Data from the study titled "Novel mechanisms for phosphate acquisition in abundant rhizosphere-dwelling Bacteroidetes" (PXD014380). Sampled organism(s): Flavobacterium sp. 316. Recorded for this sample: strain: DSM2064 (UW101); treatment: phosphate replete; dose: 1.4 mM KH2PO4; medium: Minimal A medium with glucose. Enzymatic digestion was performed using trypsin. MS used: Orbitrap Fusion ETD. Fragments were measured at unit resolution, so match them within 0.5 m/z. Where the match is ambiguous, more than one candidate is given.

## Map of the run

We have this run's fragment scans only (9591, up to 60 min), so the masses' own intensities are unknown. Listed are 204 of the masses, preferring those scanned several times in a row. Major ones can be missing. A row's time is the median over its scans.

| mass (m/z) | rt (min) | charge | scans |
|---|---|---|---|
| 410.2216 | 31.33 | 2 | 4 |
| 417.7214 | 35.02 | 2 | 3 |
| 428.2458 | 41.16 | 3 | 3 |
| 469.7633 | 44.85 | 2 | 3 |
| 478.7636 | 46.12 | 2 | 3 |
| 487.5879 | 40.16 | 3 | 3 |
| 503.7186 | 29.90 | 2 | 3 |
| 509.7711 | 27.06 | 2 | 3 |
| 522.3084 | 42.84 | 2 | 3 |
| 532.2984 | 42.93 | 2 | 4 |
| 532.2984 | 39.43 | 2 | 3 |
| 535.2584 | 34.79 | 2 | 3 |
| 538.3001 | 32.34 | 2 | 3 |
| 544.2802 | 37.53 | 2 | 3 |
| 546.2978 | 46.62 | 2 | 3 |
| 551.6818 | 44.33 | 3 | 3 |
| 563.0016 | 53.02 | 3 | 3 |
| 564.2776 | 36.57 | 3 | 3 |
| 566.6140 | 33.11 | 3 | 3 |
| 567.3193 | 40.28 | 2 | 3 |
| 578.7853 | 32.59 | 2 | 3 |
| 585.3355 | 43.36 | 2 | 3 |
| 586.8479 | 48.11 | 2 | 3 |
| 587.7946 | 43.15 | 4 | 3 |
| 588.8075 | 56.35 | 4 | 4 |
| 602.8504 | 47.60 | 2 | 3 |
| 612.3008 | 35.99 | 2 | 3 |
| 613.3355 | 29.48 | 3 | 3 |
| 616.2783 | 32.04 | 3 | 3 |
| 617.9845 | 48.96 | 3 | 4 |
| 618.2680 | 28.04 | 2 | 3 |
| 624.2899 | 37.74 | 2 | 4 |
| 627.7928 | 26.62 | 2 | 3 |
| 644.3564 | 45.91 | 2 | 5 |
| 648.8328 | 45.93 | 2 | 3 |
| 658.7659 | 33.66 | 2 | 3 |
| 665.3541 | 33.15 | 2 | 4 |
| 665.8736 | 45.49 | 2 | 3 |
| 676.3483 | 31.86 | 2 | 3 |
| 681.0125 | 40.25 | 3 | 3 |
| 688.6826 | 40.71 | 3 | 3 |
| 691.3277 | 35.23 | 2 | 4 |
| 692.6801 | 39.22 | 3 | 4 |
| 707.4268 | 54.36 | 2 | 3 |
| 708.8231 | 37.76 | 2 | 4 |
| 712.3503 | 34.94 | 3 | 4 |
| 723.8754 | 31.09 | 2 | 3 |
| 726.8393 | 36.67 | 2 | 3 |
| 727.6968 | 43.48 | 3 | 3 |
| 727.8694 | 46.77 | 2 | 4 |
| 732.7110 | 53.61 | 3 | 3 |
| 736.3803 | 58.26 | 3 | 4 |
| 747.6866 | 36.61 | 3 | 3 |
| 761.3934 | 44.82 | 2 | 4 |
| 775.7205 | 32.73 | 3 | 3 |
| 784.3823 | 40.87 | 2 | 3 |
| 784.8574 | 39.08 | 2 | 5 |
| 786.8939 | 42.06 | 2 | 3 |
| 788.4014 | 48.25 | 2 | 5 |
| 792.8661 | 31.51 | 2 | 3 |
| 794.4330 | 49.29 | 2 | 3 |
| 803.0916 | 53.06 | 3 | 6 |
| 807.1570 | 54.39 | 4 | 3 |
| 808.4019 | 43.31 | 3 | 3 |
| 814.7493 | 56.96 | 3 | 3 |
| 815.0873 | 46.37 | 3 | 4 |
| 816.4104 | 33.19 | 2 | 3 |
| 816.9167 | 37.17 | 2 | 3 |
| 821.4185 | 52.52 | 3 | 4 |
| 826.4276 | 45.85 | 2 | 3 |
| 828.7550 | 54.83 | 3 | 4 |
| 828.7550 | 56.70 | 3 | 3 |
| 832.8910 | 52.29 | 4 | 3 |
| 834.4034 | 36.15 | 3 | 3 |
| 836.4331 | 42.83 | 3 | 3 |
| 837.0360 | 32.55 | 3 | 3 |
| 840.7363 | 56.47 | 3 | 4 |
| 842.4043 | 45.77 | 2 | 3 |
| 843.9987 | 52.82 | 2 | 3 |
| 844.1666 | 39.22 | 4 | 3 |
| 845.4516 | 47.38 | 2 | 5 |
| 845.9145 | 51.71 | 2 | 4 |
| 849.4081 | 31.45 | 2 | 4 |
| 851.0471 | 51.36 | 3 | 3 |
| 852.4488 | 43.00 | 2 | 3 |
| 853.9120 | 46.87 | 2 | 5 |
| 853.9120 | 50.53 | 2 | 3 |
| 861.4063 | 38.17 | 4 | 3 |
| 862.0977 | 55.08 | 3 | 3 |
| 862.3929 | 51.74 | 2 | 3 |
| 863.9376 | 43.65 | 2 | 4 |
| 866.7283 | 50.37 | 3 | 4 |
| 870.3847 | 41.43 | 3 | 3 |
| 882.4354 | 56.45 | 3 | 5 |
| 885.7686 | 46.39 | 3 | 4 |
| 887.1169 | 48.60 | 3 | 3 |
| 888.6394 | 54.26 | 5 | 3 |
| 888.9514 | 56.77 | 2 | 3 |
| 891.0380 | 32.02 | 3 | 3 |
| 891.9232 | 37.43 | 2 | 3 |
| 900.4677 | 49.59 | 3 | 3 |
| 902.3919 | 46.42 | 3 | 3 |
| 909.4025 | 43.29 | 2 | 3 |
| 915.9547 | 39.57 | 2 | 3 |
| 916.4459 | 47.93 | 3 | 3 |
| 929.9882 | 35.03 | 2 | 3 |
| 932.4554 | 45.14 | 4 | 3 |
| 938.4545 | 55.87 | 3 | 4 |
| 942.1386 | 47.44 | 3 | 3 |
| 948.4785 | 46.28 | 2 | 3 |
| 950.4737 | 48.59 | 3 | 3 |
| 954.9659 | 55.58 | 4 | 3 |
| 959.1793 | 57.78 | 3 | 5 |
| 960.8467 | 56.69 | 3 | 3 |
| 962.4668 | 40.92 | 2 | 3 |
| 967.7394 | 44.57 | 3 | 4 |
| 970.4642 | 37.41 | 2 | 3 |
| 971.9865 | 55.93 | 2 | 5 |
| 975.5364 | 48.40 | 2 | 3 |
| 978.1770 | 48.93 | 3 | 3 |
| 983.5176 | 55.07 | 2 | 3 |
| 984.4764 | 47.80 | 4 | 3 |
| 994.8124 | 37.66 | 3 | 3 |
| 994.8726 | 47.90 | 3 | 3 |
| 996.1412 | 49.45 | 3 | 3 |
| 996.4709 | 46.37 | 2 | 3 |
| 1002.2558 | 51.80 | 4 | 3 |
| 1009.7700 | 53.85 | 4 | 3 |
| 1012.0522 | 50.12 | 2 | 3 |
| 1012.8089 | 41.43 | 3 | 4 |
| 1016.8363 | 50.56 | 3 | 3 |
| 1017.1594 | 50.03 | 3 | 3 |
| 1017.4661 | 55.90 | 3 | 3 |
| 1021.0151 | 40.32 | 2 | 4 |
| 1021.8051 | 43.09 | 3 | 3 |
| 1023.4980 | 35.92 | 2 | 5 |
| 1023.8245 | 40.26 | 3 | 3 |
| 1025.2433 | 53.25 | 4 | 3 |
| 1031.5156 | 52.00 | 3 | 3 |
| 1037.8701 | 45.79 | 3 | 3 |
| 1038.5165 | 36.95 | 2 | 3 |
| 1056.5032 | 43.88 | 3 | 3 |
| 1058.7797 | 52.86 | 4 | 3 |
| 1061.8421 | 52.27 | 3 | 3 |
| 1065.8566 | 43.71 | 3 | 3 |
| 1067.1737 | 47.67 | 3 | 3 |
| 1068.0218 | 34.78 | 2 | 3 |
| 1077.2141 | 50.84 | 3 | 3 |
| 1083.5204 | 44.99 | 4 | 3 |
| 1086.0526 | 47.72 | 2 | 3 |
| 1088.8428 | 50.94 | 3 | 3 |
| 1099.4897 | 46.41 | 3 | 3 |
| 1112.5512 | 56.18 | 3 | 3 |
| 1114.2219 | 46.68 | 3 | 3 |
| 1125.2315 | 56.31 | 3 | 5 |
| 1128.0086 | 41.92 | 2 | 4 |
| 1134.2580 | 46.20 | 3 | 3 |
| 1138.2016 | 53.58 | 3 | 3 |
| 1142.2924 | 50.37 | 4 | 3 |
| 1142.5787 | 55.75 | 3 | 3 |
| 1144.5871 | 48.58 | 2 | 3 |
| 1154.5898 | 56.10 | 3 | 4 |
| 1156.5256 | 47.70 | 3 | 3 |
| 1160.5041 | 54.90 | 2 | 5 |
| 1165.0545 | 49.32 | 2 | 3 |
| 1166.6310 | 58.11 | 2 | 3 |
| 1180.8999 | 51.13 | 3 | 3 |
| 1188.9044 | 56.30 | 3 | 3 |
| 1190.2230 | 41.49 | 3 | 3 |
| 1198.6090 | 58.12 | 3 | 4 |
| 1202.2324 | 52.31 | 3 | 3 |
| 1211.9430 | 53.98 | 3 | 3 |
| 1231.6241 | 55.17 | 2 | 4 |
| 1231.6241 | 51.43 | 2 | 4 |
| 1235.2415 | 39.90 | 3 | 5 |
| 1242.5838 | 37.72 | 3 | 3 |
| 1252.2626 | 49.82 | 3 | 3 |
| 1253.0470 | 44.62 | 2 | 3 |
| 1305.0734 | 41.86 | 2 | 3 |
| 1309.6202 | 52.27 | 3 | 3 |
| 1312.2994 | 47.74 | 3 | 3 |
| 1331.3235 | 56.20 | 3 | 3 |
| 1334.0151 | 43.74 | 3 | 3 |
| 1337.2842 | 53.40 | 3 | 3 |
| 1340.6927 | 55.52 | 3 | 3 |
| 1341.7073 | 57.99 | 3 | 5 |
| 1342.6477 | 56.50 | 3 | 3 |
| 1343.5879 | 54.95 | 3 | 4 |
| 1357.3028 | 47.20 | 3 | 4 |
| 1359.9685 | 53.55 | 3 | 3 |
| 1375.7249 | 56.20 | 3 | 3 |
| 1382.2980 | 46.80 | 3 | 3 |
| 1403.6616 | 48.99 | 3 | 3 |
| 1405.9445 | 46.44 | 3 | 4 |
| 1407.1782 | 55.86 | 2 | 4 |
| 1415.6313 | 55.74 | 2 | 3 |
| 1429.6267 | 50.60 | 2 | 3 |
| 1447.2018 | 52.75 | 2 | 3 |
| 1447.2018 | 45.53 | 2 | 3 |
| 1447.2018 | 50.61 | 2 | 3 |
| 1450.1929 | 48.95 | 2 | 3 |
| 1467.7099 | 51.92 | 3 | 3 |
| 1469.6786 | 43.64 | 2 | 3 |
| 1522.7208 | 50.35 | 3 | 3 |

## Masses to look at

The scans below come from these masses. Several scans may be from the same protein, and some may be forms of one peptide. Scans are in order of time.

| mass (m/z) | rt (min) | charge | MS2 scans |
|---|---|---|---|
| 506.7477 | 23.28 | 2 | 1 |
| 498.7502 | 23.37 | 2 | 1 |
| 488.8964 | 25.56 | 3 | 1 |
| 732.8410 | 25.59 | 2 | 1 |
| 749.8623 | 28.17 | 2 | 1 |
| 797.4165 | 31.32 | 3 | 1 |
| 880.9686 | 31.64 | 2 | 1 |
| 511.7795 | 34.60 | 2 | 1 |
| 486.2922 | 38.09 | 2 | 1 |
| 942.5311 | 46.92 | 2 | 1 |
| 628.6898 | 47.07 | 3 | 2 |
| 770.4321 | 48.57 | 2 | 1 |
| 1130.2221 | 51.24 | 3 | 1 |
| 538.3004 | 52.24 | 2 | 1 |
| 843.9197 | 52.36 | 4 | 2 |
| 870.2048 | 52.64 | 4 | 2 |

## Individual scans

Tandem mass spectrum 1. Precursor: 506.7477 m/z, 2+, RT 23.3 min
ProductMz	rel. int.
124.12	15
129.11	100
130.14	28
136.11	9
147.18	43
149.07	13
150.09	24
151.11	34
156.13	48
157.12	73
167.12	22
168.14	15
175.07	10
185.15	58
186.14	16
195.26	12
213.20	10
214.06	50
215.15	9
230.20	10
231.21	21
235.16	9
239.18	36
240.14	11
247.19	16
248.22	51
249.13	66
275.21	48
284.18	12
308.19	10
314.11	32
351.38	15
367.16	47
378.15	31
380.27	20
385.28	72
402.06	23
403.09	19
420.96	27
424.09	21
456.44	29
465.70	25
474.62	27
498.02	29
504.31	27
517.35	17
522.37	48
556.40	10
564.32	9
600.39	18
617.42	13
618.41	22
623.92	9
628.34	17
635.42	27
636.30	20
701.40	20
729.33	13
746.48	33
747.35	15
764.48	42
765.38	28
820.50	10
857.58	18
Assignments: 147.18 = y1, 248.22 = y2, 385.28 = y3, 522.37 = y4, 635.42 = y5, 764.48 = y6, 456.44 = y7^2, 249.13 = b2, 378.15 = b3, 628.34 = b5, 129.11 = y1-18, 230.20 = y2-18, 504.31 = y4-18, 617.42 = y5-18, 618.41 = y5-17, 231.21 = y2-17 or b2-18, 498.02 = precursor-18^2
Best candidate: TM(+15.99)EIHHTK
Confidence in the match: near certain, 99%

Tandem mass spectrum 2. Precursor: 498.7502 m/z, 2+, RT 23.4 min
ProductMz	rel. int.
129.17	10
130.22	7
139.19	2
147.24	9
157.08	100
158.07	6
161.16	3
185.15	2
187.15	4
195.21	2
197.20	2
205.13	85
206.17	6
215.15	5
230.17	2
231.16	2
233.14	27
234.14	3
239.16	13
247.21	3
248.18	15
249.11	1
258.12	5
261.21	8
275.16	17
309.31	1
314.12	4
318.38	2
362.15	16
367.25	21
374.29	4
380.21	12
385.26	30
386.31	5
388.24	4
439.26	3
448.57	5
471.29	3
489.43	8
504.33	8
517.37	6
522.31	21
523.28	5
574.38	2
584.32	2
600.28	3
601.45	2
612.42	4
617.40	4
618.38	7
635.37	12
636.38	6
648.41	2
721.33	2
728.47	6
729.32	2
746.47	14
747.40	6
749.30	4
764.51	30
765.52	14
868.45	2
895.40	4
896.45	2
Compared with scan 1, the neutral mass is about 16.00 Da lighter. The peaks in common include that scan's y1, y2, y3, y4, y5 and y6. Shifted by that mass: scan 1's b2 to 233.14, b3 to 362.15, b5 to 612.42.
Assignments: 147.24 = y1, 248.18 = y2, 385.26 = y3, 522.31 = y4, 635.37 = y5, 318.38 = y5^2, 764.51 = y6, 895.40 = y7, 233.14 = b2, 362.15 = b3, 612.42 = b5, 749.30 = b6, 129.17 = y1-18, 230.17 = y2-18, 367.25 = y3-18, 504.33 = y4-18, 617.40 = y5-18, 618.38 = y5-17, 746.47 = y6-18, 215.15 = b2-18, 205.13 = a2, 584.32 = a5, 386.31 = y3 isotope, 523.28 = y4 isotope, 636.38 = y5 isotope, 765.52 = y6 isotope, 896.45 = y7 isotope
Best candidate: TMEIHHTK
Confidence in the match: near certain, 99%

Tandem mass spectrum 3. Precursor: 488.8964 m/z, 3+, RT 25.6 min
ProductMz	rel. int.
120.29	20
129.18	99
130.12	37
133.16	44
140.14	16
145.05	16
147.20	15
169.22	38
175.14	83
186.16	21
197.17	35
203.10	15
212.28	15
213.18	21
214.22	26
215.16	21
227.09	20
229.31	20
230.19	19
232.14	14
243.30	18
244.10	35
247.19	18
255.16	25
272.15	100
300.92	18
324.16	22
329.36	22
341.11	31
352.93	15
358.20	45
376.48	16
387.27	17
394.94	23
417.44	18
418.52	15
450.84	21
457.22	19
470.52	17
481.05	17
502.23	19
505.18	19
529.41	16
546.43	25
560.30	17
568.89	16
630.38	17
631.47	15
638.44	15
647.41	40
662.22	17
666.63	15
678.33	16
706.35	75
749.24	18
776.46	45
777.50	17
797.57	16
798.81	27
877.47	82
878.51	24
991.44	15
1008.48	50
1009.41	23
Assignments: 147.20 = y1, 417.44 = y3, 546.43 = y4, 647.41 = y5, 776.46 = y6, 877.47 = y7, 1008.48 = y8, 568.89 = y9^2, 214.22 = b2, 457.22 = b4, 129.18 = y1-18, 630.38 = y5-17, 197.17 = b2-17, 186.16 = a2, 777.50 = y6 isotope, 878.51 = y7 isotope, 1009.41 = y8 isotope
Best candidate: VNDQMTETERNK
Confidence in the match: near certain, 99%

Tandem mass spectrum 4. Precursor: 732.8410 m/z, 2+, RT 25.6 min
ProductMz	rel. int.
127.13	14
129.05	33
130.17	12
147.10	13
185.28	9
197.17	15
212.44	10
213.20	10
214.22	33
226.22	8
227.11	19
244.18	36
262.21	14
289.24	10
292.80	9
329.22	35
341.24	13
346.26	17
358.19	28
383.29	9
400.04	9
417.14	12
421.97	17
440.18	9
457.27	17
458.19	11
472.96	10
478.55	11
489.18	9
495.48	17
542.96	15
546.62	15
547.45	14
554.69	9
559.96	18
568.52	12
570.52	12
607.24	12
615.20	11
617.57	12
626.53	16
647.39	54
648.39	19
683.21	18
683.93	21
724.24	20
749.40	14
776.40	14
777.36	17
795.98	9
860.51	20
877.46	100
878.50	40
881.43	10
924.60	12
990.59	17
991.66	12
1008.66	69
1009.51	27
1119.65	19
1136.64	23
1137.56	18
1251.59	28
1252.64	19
The same neutral mass as scan 3, at another charge and at about the same time. The peaks in common include that scan's b2, b4, y1, y5, y6, y7 and y8.
Assignments: 147.10 = y1, 647.39 = y5, 776.40 = y6, 877.46 = y7, 1008.66 = y8, 1136.64 = y9, 1251.59 = y10, 626.53 = y10^2, 214.22 = b2, 329.22 = b3, 457.27 = b4, 129.05 = y1-18, 244.18 = y2-17, 860.51 = y7-17, 197.17 = b2-17, 440.18 = b4-17, 648.39 = y5 isotope, 878.50 = y7 isotope, 1009.51 = y8 isotope, 1137.56 = y9 isotope, 1252.64 = y10 isotope
Best candidate: VNDQMTETERNK
Confidence in the match: near certain, 99%

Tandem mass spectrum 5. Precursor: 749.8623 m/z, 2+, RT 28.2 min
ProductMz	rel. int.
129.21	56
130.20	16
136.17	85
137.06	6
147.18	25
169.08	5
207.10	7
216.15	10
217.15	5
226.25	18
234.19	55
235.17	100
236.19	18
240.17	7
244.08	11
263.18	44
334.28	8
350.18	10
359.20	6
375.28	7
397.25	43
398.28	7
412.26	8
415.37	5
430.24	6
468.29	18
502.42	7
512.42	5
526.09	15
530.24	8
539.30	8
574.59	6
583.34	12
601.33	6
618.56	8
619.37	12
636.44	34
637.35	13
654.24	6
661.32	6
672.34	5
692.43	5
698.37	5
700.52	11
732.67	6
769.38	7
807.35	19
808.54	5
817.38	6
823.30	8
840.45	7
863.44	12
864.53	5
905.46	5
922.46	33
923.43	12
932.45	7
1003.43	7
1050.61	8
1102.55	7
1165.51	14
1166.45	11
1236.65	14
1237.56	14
Assignments: 147.18 = y1, 234.19 = y2, 397.25 = y3, 468.29 = y4, 539.30 = y5, 636.44 = y6, 807.35 = y8, 922.46 = y9, 1050.61 = y10, 526.09 = y10^2, 1165.51 = y11, 583.34 = y11^2, 1236.65 = y12, 700.52 = y13^2, 263.18 = b2, 334.28 = b3, 692.43 = b6, 863.44 = b8, 1102.55 = b11, 129.21 = y1-18, 216.15 = y2-18, 905.46 = y9-17, 235.17 = a2, 932.45 = a9, 1003.43 = a10, 136.17 = imm Y, 398.28 = y3 isotope, 637.35 = y6 isotope, 808.54 = y8 isotope, 864.53 = b8 isotope, 923.43 = y9 isotope, 1166.45 = y11 isotope
Best candidate: VYADKDGNPAAYSK
Confidence in the match: near certain, 99%

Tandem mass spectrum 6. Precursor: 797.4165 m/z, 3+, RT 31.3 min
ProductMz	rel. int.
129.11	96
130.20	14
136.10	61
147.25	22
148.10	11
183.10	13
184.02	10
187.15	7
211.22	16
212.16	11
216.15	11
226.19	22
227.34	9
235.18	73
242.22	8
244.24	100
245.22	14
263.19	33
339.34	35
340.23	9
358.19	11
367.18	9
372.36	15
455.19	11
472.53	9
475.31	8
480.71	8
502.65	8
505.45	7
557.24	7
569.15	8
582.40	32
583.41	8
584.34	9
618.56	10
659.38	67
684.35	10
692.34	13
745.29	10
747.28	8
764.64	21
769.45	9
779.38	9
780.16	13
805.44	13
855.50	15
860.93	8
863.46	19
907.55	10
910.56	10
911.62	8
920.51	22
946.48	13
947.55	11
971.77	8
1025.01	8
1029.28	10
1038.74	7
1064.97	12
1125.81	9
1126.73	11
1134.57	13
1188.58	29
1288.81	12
Compared with scan 5, this peptide measures about 891.52 Da heavier. Recurring here: scan 5's b2, b6, b8 and y1. Moved by the same mass, divided by the ion's charge: that scan's y2 to 1125.81 (y10 here), y3 to 1288.81 (y11 here), y10^2 to 971.77 (y18^2 here), y11^2 to 1029.28 (y19^2 here).
Assignments: 147.25 = y1, 244.24 = y2, 372.36 = y3, 582.40 = y5, 910.56 = y8, 1038.74 = y9, 1125.81 = y10, 1288.81 = y11, 907.55 = y17^2, 971.77 = y18^2, 1029.28 = y19^2, 263.19 = b2, 692.34 = b6, 863.46 = b8, 480.71 = b9^2, 855.50 = b16^2, 129.11 = y1-18, 226.19 = y2-18, 235.18 = a2, 764.64 = y14^2 or y21^3, 1064.97 = y20^2 or b20-18^2, 136.10 = imm Y, 583.41 = y5 isotope
Best candidate: VYADKDGNPAAYSKDNVPLKPK
Confidence in the match: near certain, 99%

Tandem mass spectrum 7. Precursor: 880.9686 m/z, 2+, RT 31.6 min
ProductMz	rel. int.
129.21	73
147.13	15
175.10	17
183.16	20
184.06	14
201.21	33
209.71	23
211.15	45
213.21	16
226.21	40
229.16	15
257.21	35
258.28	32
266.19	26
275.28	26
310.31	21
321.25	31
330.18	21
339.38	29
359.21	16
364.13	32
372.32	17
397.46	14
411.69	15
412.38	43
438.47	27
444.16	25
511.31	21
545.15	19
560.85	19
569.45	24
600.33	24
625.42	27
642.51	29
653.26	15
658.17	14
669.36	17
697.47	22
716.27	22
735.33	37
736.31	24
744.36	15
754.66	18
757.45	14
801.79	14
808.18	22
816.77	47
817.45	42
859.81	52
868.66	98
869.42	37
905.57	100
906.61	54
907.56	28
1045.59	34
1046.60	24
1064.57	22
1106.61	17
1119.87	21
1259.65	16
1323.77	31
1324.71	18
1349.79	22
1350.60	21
Assignments: 147.13 = y1, 275.28 = y2, 412.38 = y3, 511.31 = y4, 642.51 = y5, 757.45 = y6, 1064.57 = y9, 1323.77 = y11, 226.21 = b2, 339.38 = b3, 438.47 = b4, 569.45 = b5, 697.47 = b6, 754.66 = b7, 1119.87 = b10, 1349.79 = b12, 129.21 = y1-18, 257.21 = y2-18, 625.42 = y5-17, 808.18 = b14^2 or y14-18^2, 1324.71 = y11 isotope, 1350.60 = b12 isotope
Best candidate: KPIVMQGHLDMVHQK
Confidence in the match: near certain, 99%

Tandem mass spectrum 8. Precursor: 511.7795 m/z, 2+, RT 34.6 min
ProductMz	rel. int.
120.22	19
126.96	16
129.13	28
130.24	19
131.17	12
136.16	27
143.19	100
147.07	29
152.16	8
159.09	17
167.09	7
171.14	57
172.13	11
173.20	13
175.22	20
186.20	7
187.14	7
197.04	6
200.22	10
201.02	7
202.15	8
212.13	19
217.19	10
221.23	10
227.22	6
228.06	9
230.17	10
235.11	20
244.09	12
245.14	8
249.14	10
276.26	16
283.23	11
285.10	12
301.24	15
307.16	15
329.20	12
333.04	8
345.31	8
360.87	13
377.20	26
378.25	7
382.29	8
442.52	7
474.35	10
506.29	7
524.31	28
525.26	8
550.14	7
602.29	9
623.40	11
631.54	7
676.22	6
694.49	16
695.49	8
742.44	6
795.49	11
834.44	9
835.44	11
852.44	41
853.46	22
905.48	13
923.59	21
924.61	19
Assignments: 147.07 = y1, 276.26 = y2, 623.40 = y5, 694.49 = y6, 795.49 = y7, 852.44 = y8, 923.59 = y9, 171.14 = b2, 228.06 = b3, 329.20 = b4, 129.13 = y1-18, 834.44 = y8-18, 835.44 = y8-17, 905.48 = y9-18, 382.29 = b5-18, 143.19 = a2, 200.22 = a3, 301.24 = a4, 120.22 = imm F, 695.49 = y6 isotope, 853.46 = y8 isotope
Best candidate: VAGTATFVEK
Confidence in the match: near certain, 99%

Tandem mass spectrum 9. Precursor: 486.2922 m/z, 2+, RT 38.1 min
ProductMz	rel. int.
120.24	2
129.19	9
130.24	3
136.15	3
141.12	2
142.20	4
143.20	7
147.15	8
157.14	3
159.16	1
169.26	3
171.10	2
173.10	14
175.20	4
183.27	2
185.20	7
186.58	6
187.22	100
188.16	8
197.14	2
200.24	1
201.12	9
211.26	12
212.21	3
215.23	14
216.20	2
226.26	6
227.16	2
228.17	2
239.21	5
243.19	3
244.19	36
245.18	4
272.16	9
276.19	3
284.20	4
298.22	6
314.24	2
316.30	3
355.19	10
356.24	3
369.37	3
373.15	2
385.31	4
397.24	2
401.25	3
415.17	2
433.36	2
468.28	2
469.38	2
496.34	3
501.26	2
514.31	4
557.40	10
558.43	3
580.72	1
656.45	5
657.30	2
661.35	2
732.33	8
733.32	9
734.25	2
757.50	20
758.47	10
Assignments: 147.15 = y1, 244.19 = y2, 557.40 = y5, 656.45 = y6, 757.50 = y7, 215.23 = b2, 316.30 = b3, 129.19 = y1-18, 226.26 = y2-18, 355.19 = y3-18, 197.14 = b2-18, 298.22 = b3-18, 397.24 = b4-18, 187.22 = a2, 558.43 = y5 isotope, 657.30 = y6 isotope, 758.47 = y7 isotope
Best candidate: TLTVALEPK
Confidence in the match: near certain, 99%

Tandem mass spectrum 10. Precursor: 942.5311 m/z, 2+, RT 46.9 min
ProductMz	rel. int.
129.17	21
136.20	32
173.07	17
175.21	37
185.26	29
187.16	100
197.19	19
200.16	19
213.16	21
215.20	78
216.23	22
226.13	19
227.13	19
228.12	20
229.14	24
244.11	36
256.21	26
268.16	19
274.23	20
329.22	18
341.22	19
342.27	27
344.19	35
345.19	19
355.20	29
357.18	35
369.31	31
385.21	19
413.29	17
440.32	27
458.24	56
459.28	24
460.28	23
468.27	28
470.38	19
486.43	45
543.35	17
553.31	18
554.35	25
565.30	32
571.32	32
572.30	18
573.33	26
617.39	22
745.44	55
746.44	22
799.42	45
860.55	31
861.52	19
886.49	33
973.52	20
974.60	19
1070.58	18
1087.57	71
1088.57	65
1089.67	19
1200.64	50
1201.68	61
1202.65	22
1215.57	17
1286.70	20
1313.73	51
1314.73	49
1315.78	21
Assignments: 175.21 = y1, 274.23 = y2, 345.19 = y3, 617.39 = y6, 745.44 = y7, 860.55 = y8, 973.52 = y9, 1087.57 = y10, 1200.64 = y11, 1313.73 = y12, 215.20 = b2, 344.19 = b3, 458.24 = b4, 571.32 = b5, 256.21 = y2-18, 1070.58 = y10-17, 197.19 = b2-18, 440.32 = b4-18, 553.31 = b5-18, 554.35 = b5-17, 187.16 = a2, 543.35 = a5, 746.44 = y7 isotope, 861.52 = y8 isotope, 1314.73 = y12 isotope
Best candidate: TIENILINLDKSNAAVR
Confidence in the match: near certain, 99%

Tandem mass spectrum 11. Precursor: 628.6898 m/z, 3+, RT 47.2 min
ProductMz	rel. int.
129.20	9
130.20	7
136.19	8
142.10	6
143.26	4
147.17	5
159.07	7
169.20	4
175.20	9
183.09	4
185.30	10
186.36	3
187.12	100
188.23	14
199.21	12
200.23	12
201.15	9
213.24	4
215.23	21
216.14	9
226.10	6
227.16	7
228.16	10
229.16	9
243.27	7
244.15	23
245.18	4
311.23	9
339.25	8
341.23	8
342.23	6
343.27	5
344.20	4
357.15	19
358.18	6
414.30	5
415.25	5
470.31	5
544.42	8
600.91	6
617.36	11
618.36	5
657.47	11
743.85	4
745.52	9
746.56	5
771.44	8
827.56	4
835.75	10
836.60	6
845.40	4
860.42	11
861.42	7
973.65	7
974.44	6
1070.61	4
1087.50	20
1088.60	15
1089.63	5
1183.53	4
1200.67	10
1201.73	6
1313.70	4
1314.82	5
The same neutral mass as scan 10, in a different charge state and at about the same time. Shared peaks include scan 10's y1, y6, y7, y8, y9, y10, y11 and y12.
Assignments: 175.20 = y1, 617.36 = y6, 745.52 = y7, 860.42 = y8, 973.65 = y9, 1087.50 = y10, 544.42 = y10^2, 1200.67 = y11, 600.91 = y11^2, 1313.70 = y12, 657.47 = y12^2, 835.75 = y15^2, 215.23 = b2, 1070.61 = y10-17, 187.12 = a2, 618.36 = y6 isotope, 746.56 = y7 isotope, 861.42 = y8 isotope, 1088.60 = y10 isotope, 1201.73 = y11 isotope
Best candidate: TIENILINLDKSNAAVR
Confidence in the match: near certain, 99%

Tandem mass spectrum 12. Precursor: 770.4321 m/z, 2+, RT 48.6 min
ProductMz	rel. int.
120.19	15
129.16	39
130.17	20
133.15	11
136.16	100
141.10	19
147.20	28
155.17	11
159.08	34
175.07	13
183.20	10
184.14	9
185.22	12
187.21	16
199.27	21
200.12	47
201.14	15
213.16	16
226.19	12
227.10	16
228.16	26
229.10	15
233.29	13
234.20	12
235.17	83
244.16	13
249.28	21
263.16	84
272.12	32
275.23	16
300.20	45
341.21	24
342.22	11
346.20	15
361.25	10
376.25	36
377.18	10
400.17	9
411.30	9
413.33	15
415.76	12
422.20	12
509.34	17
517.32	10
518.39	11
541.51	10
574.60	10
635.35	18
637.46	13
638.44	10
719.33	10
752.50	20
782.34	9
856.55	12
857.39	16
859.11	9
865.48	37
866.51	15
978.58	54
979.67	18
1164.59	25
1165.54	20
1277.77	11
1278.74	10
Assignments: 147.20 = y1, 275.23 = y3, 346.20 = y4, 509.34 = y5, 637.46 = y6, 752.50 = y7, 865.48 = y8, 978.58 = y9, 1164.59 = y10, 1277.77 = y11, 263.16 = b2, 376.25 = b3, 129.16 = y1-18, 200.12 = y2-18, 235.17 = a2, 159.08 = imm W, 377.18 = b3 isotope, 866.51 = y8 isotope, 979.67 = y9 isotope, 1165.54 = y10 isotope, 1278.74 = y11 isotope
Best candidate: YVLWIIDKYAGAK
Confidence in the match: near certain, 99%

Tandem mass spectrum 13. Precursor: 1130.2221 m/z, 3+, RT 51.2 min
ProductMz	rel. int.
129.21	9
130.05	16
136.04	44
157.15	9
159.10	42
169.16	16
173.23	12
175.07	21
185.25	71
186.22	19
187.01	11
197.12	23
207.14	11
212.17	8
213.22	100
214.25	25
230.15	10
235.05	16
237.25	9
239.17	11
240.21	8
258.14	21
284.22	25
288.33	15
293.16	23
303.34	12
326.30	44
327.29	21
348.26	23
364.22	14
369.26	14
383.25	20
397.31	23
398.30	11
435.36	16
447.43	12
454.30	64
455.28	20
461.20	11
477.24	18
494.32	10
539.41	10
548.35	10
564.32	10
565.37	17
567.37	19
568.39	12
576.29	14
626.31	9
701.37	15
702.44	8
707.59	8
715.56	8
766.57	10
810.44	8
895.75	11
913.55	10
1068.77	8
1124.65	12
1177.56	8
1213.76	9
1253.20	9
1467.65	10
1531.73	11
Assignments: 175.07 = y1, 288.33 = y2, 435.36 = y3, 564.32 = y4, 701.37 = y5, 895.75 = y15^2, 213.22 = b2, 326.30 = b3, 397.31 = b4, 707.59 = b13^2, 157.15 = y1-18, 185.25 = a2, 136.04 = imm Y, 159.10 = imm W, 702.44 = y5 isotope
Best candidate: IVLAYEPVWAIGTGETASPEQAQEM(+15.99)HEFIR
Confidence in the match: very likely, 90%

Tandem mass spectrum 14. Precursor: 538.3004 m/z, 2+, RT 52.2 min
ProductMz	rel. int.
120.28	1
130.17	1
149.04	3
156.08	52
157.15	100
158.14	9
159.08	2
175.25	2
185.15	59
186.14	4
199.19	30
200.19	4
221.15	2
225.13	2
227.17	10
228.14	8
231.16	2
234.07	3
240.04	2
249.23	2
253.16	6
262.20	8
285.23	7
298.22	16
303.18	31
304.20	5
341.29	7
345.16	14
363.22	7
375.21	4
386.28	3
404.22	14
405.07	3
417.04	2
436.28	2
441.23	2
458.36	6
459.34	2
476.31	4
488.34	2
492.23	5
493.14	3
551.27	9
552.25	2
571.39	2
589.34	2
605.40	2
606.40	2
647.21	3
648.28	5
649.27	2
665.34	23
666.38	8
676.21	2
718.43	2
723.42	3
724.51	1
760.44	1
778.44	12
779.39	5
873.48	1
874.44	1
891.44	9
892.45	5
Assignments: 156.08 = y1, 303.18 = y2, 404.22 = y3, 551.27 = y4, 665.34 = y5, 778.44 = y6, 891.44 = y7, 185.15 = b2, 298.22 = b3, 285.23 = y2-18, 386.28 = y3-18, 648.28 = y5-17, 157.15 = a2, 405.07 = y3 isotope, 552.25 = y4 isotope, 649.27 = y5-17 isotope, 666.38 = y5 isotope, 779.39 = y6 isotope, 892.45 = y7 isotope
Best candidate: ALLINFTFH
Confidence in the match: near certain, 99%

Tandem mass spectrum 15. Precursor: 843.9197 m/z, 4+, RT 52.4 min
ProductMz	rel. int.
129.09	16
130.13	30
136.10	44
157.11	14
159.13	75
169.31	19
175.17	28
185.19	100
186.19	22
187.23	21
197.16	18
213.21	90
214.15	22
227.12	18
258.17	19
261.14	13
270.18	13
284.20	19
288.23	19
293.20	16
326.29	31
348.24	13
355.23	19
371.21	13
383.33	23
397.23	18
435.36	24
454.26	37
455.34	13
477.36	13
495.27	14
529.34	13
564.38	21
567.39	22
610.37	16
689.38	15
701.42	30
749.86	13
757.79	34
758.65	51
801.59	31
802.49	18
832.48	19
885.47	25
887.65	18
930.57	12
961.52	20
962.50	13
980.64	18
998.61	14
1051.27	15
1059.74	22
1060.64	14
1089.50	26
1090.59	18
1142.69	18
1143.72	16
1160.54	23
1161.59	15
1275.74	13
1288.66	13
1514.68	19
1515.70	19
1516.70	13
Compared with scan 13, this peptide measures about 15.99 Da lighter. Recurring here: that scan's b2, b3, b4, y1, y2, y3, y4 and y5. Shifted by that mass, divided by the ion's charge: that scan's y15^2 to 887.65.
Assignments: 175.17 = y1, 288.23 = y2, 435.36 = y3, 564.38 = y4, 701.42 = y5, 832.48 = y6, 961.52 = y7, 1089.50 = y8, 1160.54 = y9, 1288.66 = y10, 1514.68 = y12, 757.79 = y12^2, 801.59 = y13^2, 887.65 = y15^2, 980.64 = y17^2, 1059.74 = y19^2, 213.21 = b2, 326.29 = b3, 397.23 = b4, 689.38 = b6, 885.47 = b8, 157.11 = y1-18, 270.18 = y2-18, 185.19 = a2, 1142.69 = b10 or b22^2, 136.10 = imm Y, 159.13 = imm W, 962.50 = y7 isotope, 1090.59 = y8 isotope, 1161.59 = y9 isotope, 1515.70 = y12 isotope
Best candidate: IVLAYEPVWAIGTGETASPEQAQEMHEFIR
Confidence in the match: near certain, 99%

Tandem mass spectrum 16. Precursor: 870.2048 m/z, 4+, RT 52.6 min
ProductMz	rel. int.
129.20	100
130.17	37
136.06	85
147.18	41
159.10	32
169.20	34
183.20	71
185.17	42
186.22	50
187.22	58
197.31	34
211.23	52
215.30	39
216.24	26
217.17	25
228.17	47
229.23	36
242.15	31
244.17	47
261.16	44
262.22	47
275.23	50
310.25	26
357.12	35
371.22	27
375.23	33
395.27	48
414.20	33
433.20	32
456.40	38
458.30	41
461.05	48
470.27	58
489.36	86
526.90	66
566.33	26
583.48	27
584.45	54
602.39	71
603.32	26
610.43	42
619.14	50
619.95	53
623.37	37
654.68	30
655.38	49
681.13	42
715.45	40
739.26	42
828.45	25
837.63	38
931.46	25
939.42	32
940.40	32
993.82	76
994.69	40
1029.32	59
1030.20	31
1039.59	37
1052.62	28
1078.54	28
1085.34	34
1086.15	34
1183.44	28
Assignments: 147.18 = y1, 262.22 = y2, 375.23 = y3, 489.36 = y4, 602.39 = y5, 715.45 = y6, 828.45 = y7, 993.82 = y18^2, 1029.32 = y19^2, 275.23 = b2, 623.37 = b5, 939.42 = b8, 470.27 = b8^2, 1052.62 = b9, 526.90 = b9^2, 654.68 = b12^2, 371.22 = b3-18, 136.06 = imm Y, 603.32 = y5 isotope
Best candidate: HHNAYTTNLNAAIAGTDLEGKTIENILINLDK
Confidence in the match: near certain, 99%

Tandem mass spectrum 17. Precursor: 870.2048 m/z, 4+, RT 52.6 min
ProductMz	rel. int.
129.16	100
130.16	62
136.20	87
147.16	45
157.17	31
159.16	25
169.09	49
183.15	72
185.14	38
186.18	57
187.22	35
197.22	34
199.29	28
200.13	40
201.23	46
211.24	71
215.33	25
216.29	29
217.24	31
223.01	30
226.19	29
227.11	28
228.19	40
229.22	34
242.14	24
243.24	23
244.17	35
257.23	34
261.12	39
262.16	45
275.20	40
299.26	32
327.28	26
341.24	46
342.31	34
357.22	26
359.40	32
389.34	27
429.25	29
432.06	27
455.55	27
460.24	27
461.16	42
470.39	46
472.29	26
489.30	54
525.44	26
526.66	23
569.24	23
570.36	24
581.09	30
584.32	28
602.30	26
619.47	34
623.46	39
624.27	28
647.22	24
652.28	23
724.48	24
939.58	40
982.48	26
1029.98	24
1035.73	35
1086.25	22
The same precursor as scan 16 and at about the same time. The peaks in common include scan 16's b2, b5, b8^2, y1, y2, y4 and y5.
Assignments: 147.16 = y1, 262.16 = y2, 489.30 = y4, 602.30 = y5, 275.20 = b2, 389.34 = b3, 460.24 = b4, 623.46 = b5, 470.39 = b8^2, 619.47 = b11^2, 129.16 = y1-18, 357.22 = y3-18, 724.48 = b6 or y20^3, 136.20 = imm Y
Best candidate: HHNAYTTNLNAAIAGTDLEGKTIENILINLDK
Confidence in the match: very likely, 90%

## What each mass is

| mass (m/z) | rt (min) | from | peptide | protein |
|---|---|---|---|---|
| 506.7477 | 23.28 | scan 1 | TM(+15.99)EIHHTK | Superoxide dismutase (A0A444W2F7) |
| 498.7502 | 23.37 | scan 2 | TMEIHHTK | Superoxide dismutase (A0A444W2F7) |
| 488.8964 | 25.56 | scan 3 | VNDQMTETERNK | a variant or close relative of Dipeptidyl-peptidase (A0AAC9GI62) |
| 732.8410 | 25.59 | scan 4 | VNDQMTETERNK | a variant or close relative of Dipeptidyl-peptidase (A0AAC9GI62) |
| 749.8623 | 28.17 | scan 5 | VYADKDGNPAAYSK | Dipeptidyl-peptidase (A0AAC9GI62) |
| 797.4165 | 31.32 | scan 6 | VYADKDGNPAAYSKDNVPLKPK | Dipeptidyl-peptidase (A0AAC9GI62) |
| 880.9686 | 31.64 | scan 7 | KPIVMQGHLDMVHQK | pepD |
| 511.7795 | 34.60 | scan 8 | VAGTATFVEK | sodC |
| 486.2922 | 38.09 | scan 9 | TLTVALEPK | sodC |
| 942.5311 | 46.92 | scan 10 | TIENILINLDKSNAAVR | Superoxide dismutase (A0A444W2F7) |
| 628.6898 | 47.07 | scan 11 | TIENILINLDKSNAAVR | Superoxide dismutase (A0A444W2F7) |
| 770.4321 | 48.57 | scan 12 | YVLWIIDKYAGAK | Dipeptidyl-peptidase (A0AAC9GI62) |
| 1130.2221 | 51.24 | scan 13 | IVLAYEPVWAIGTGETASPEQAQEM(+15.99)HEFIR | tpiA |
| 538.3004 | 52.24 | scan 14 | ALLINFTFH | Outer membrane protein beta-barrel domain-containing protein (A0AAC9D0P6) |
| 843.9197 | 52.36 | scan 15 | IVLAYEPVWAIGTGETASPEQAQEMHEFIR | tpiA |
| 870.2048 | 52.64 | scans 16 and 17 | HHNAYTTNLNAAIAGTDLEGKTIENILINLDK | Superoxide dismutase (A0A444W2F7) |

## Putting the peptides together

- Scans 1, 2, 10, 11, 16 and 17: 3 peptides of Superoxide dismutase (NU08_0729, A0A444W2F7, Flavobacterium anhuiense). These scans cover residues 23-68 of its 203 residues.
- Scans 3, 4, 5, 6 and 12: 4 peptides of Dipeptidyl-peptidase (BB050_02099, A0AAC9GI62, Flavobacterium anhuiense) or of its close relatives.
- Scans 8 and 9: 2 peptides of Superoxide dismutase [Cu-Zn] (sodC, A0AAC9GJ23, Flavobacterium anhuiense). These scans cover residues 29-37 and 42-51 of its 175 residues.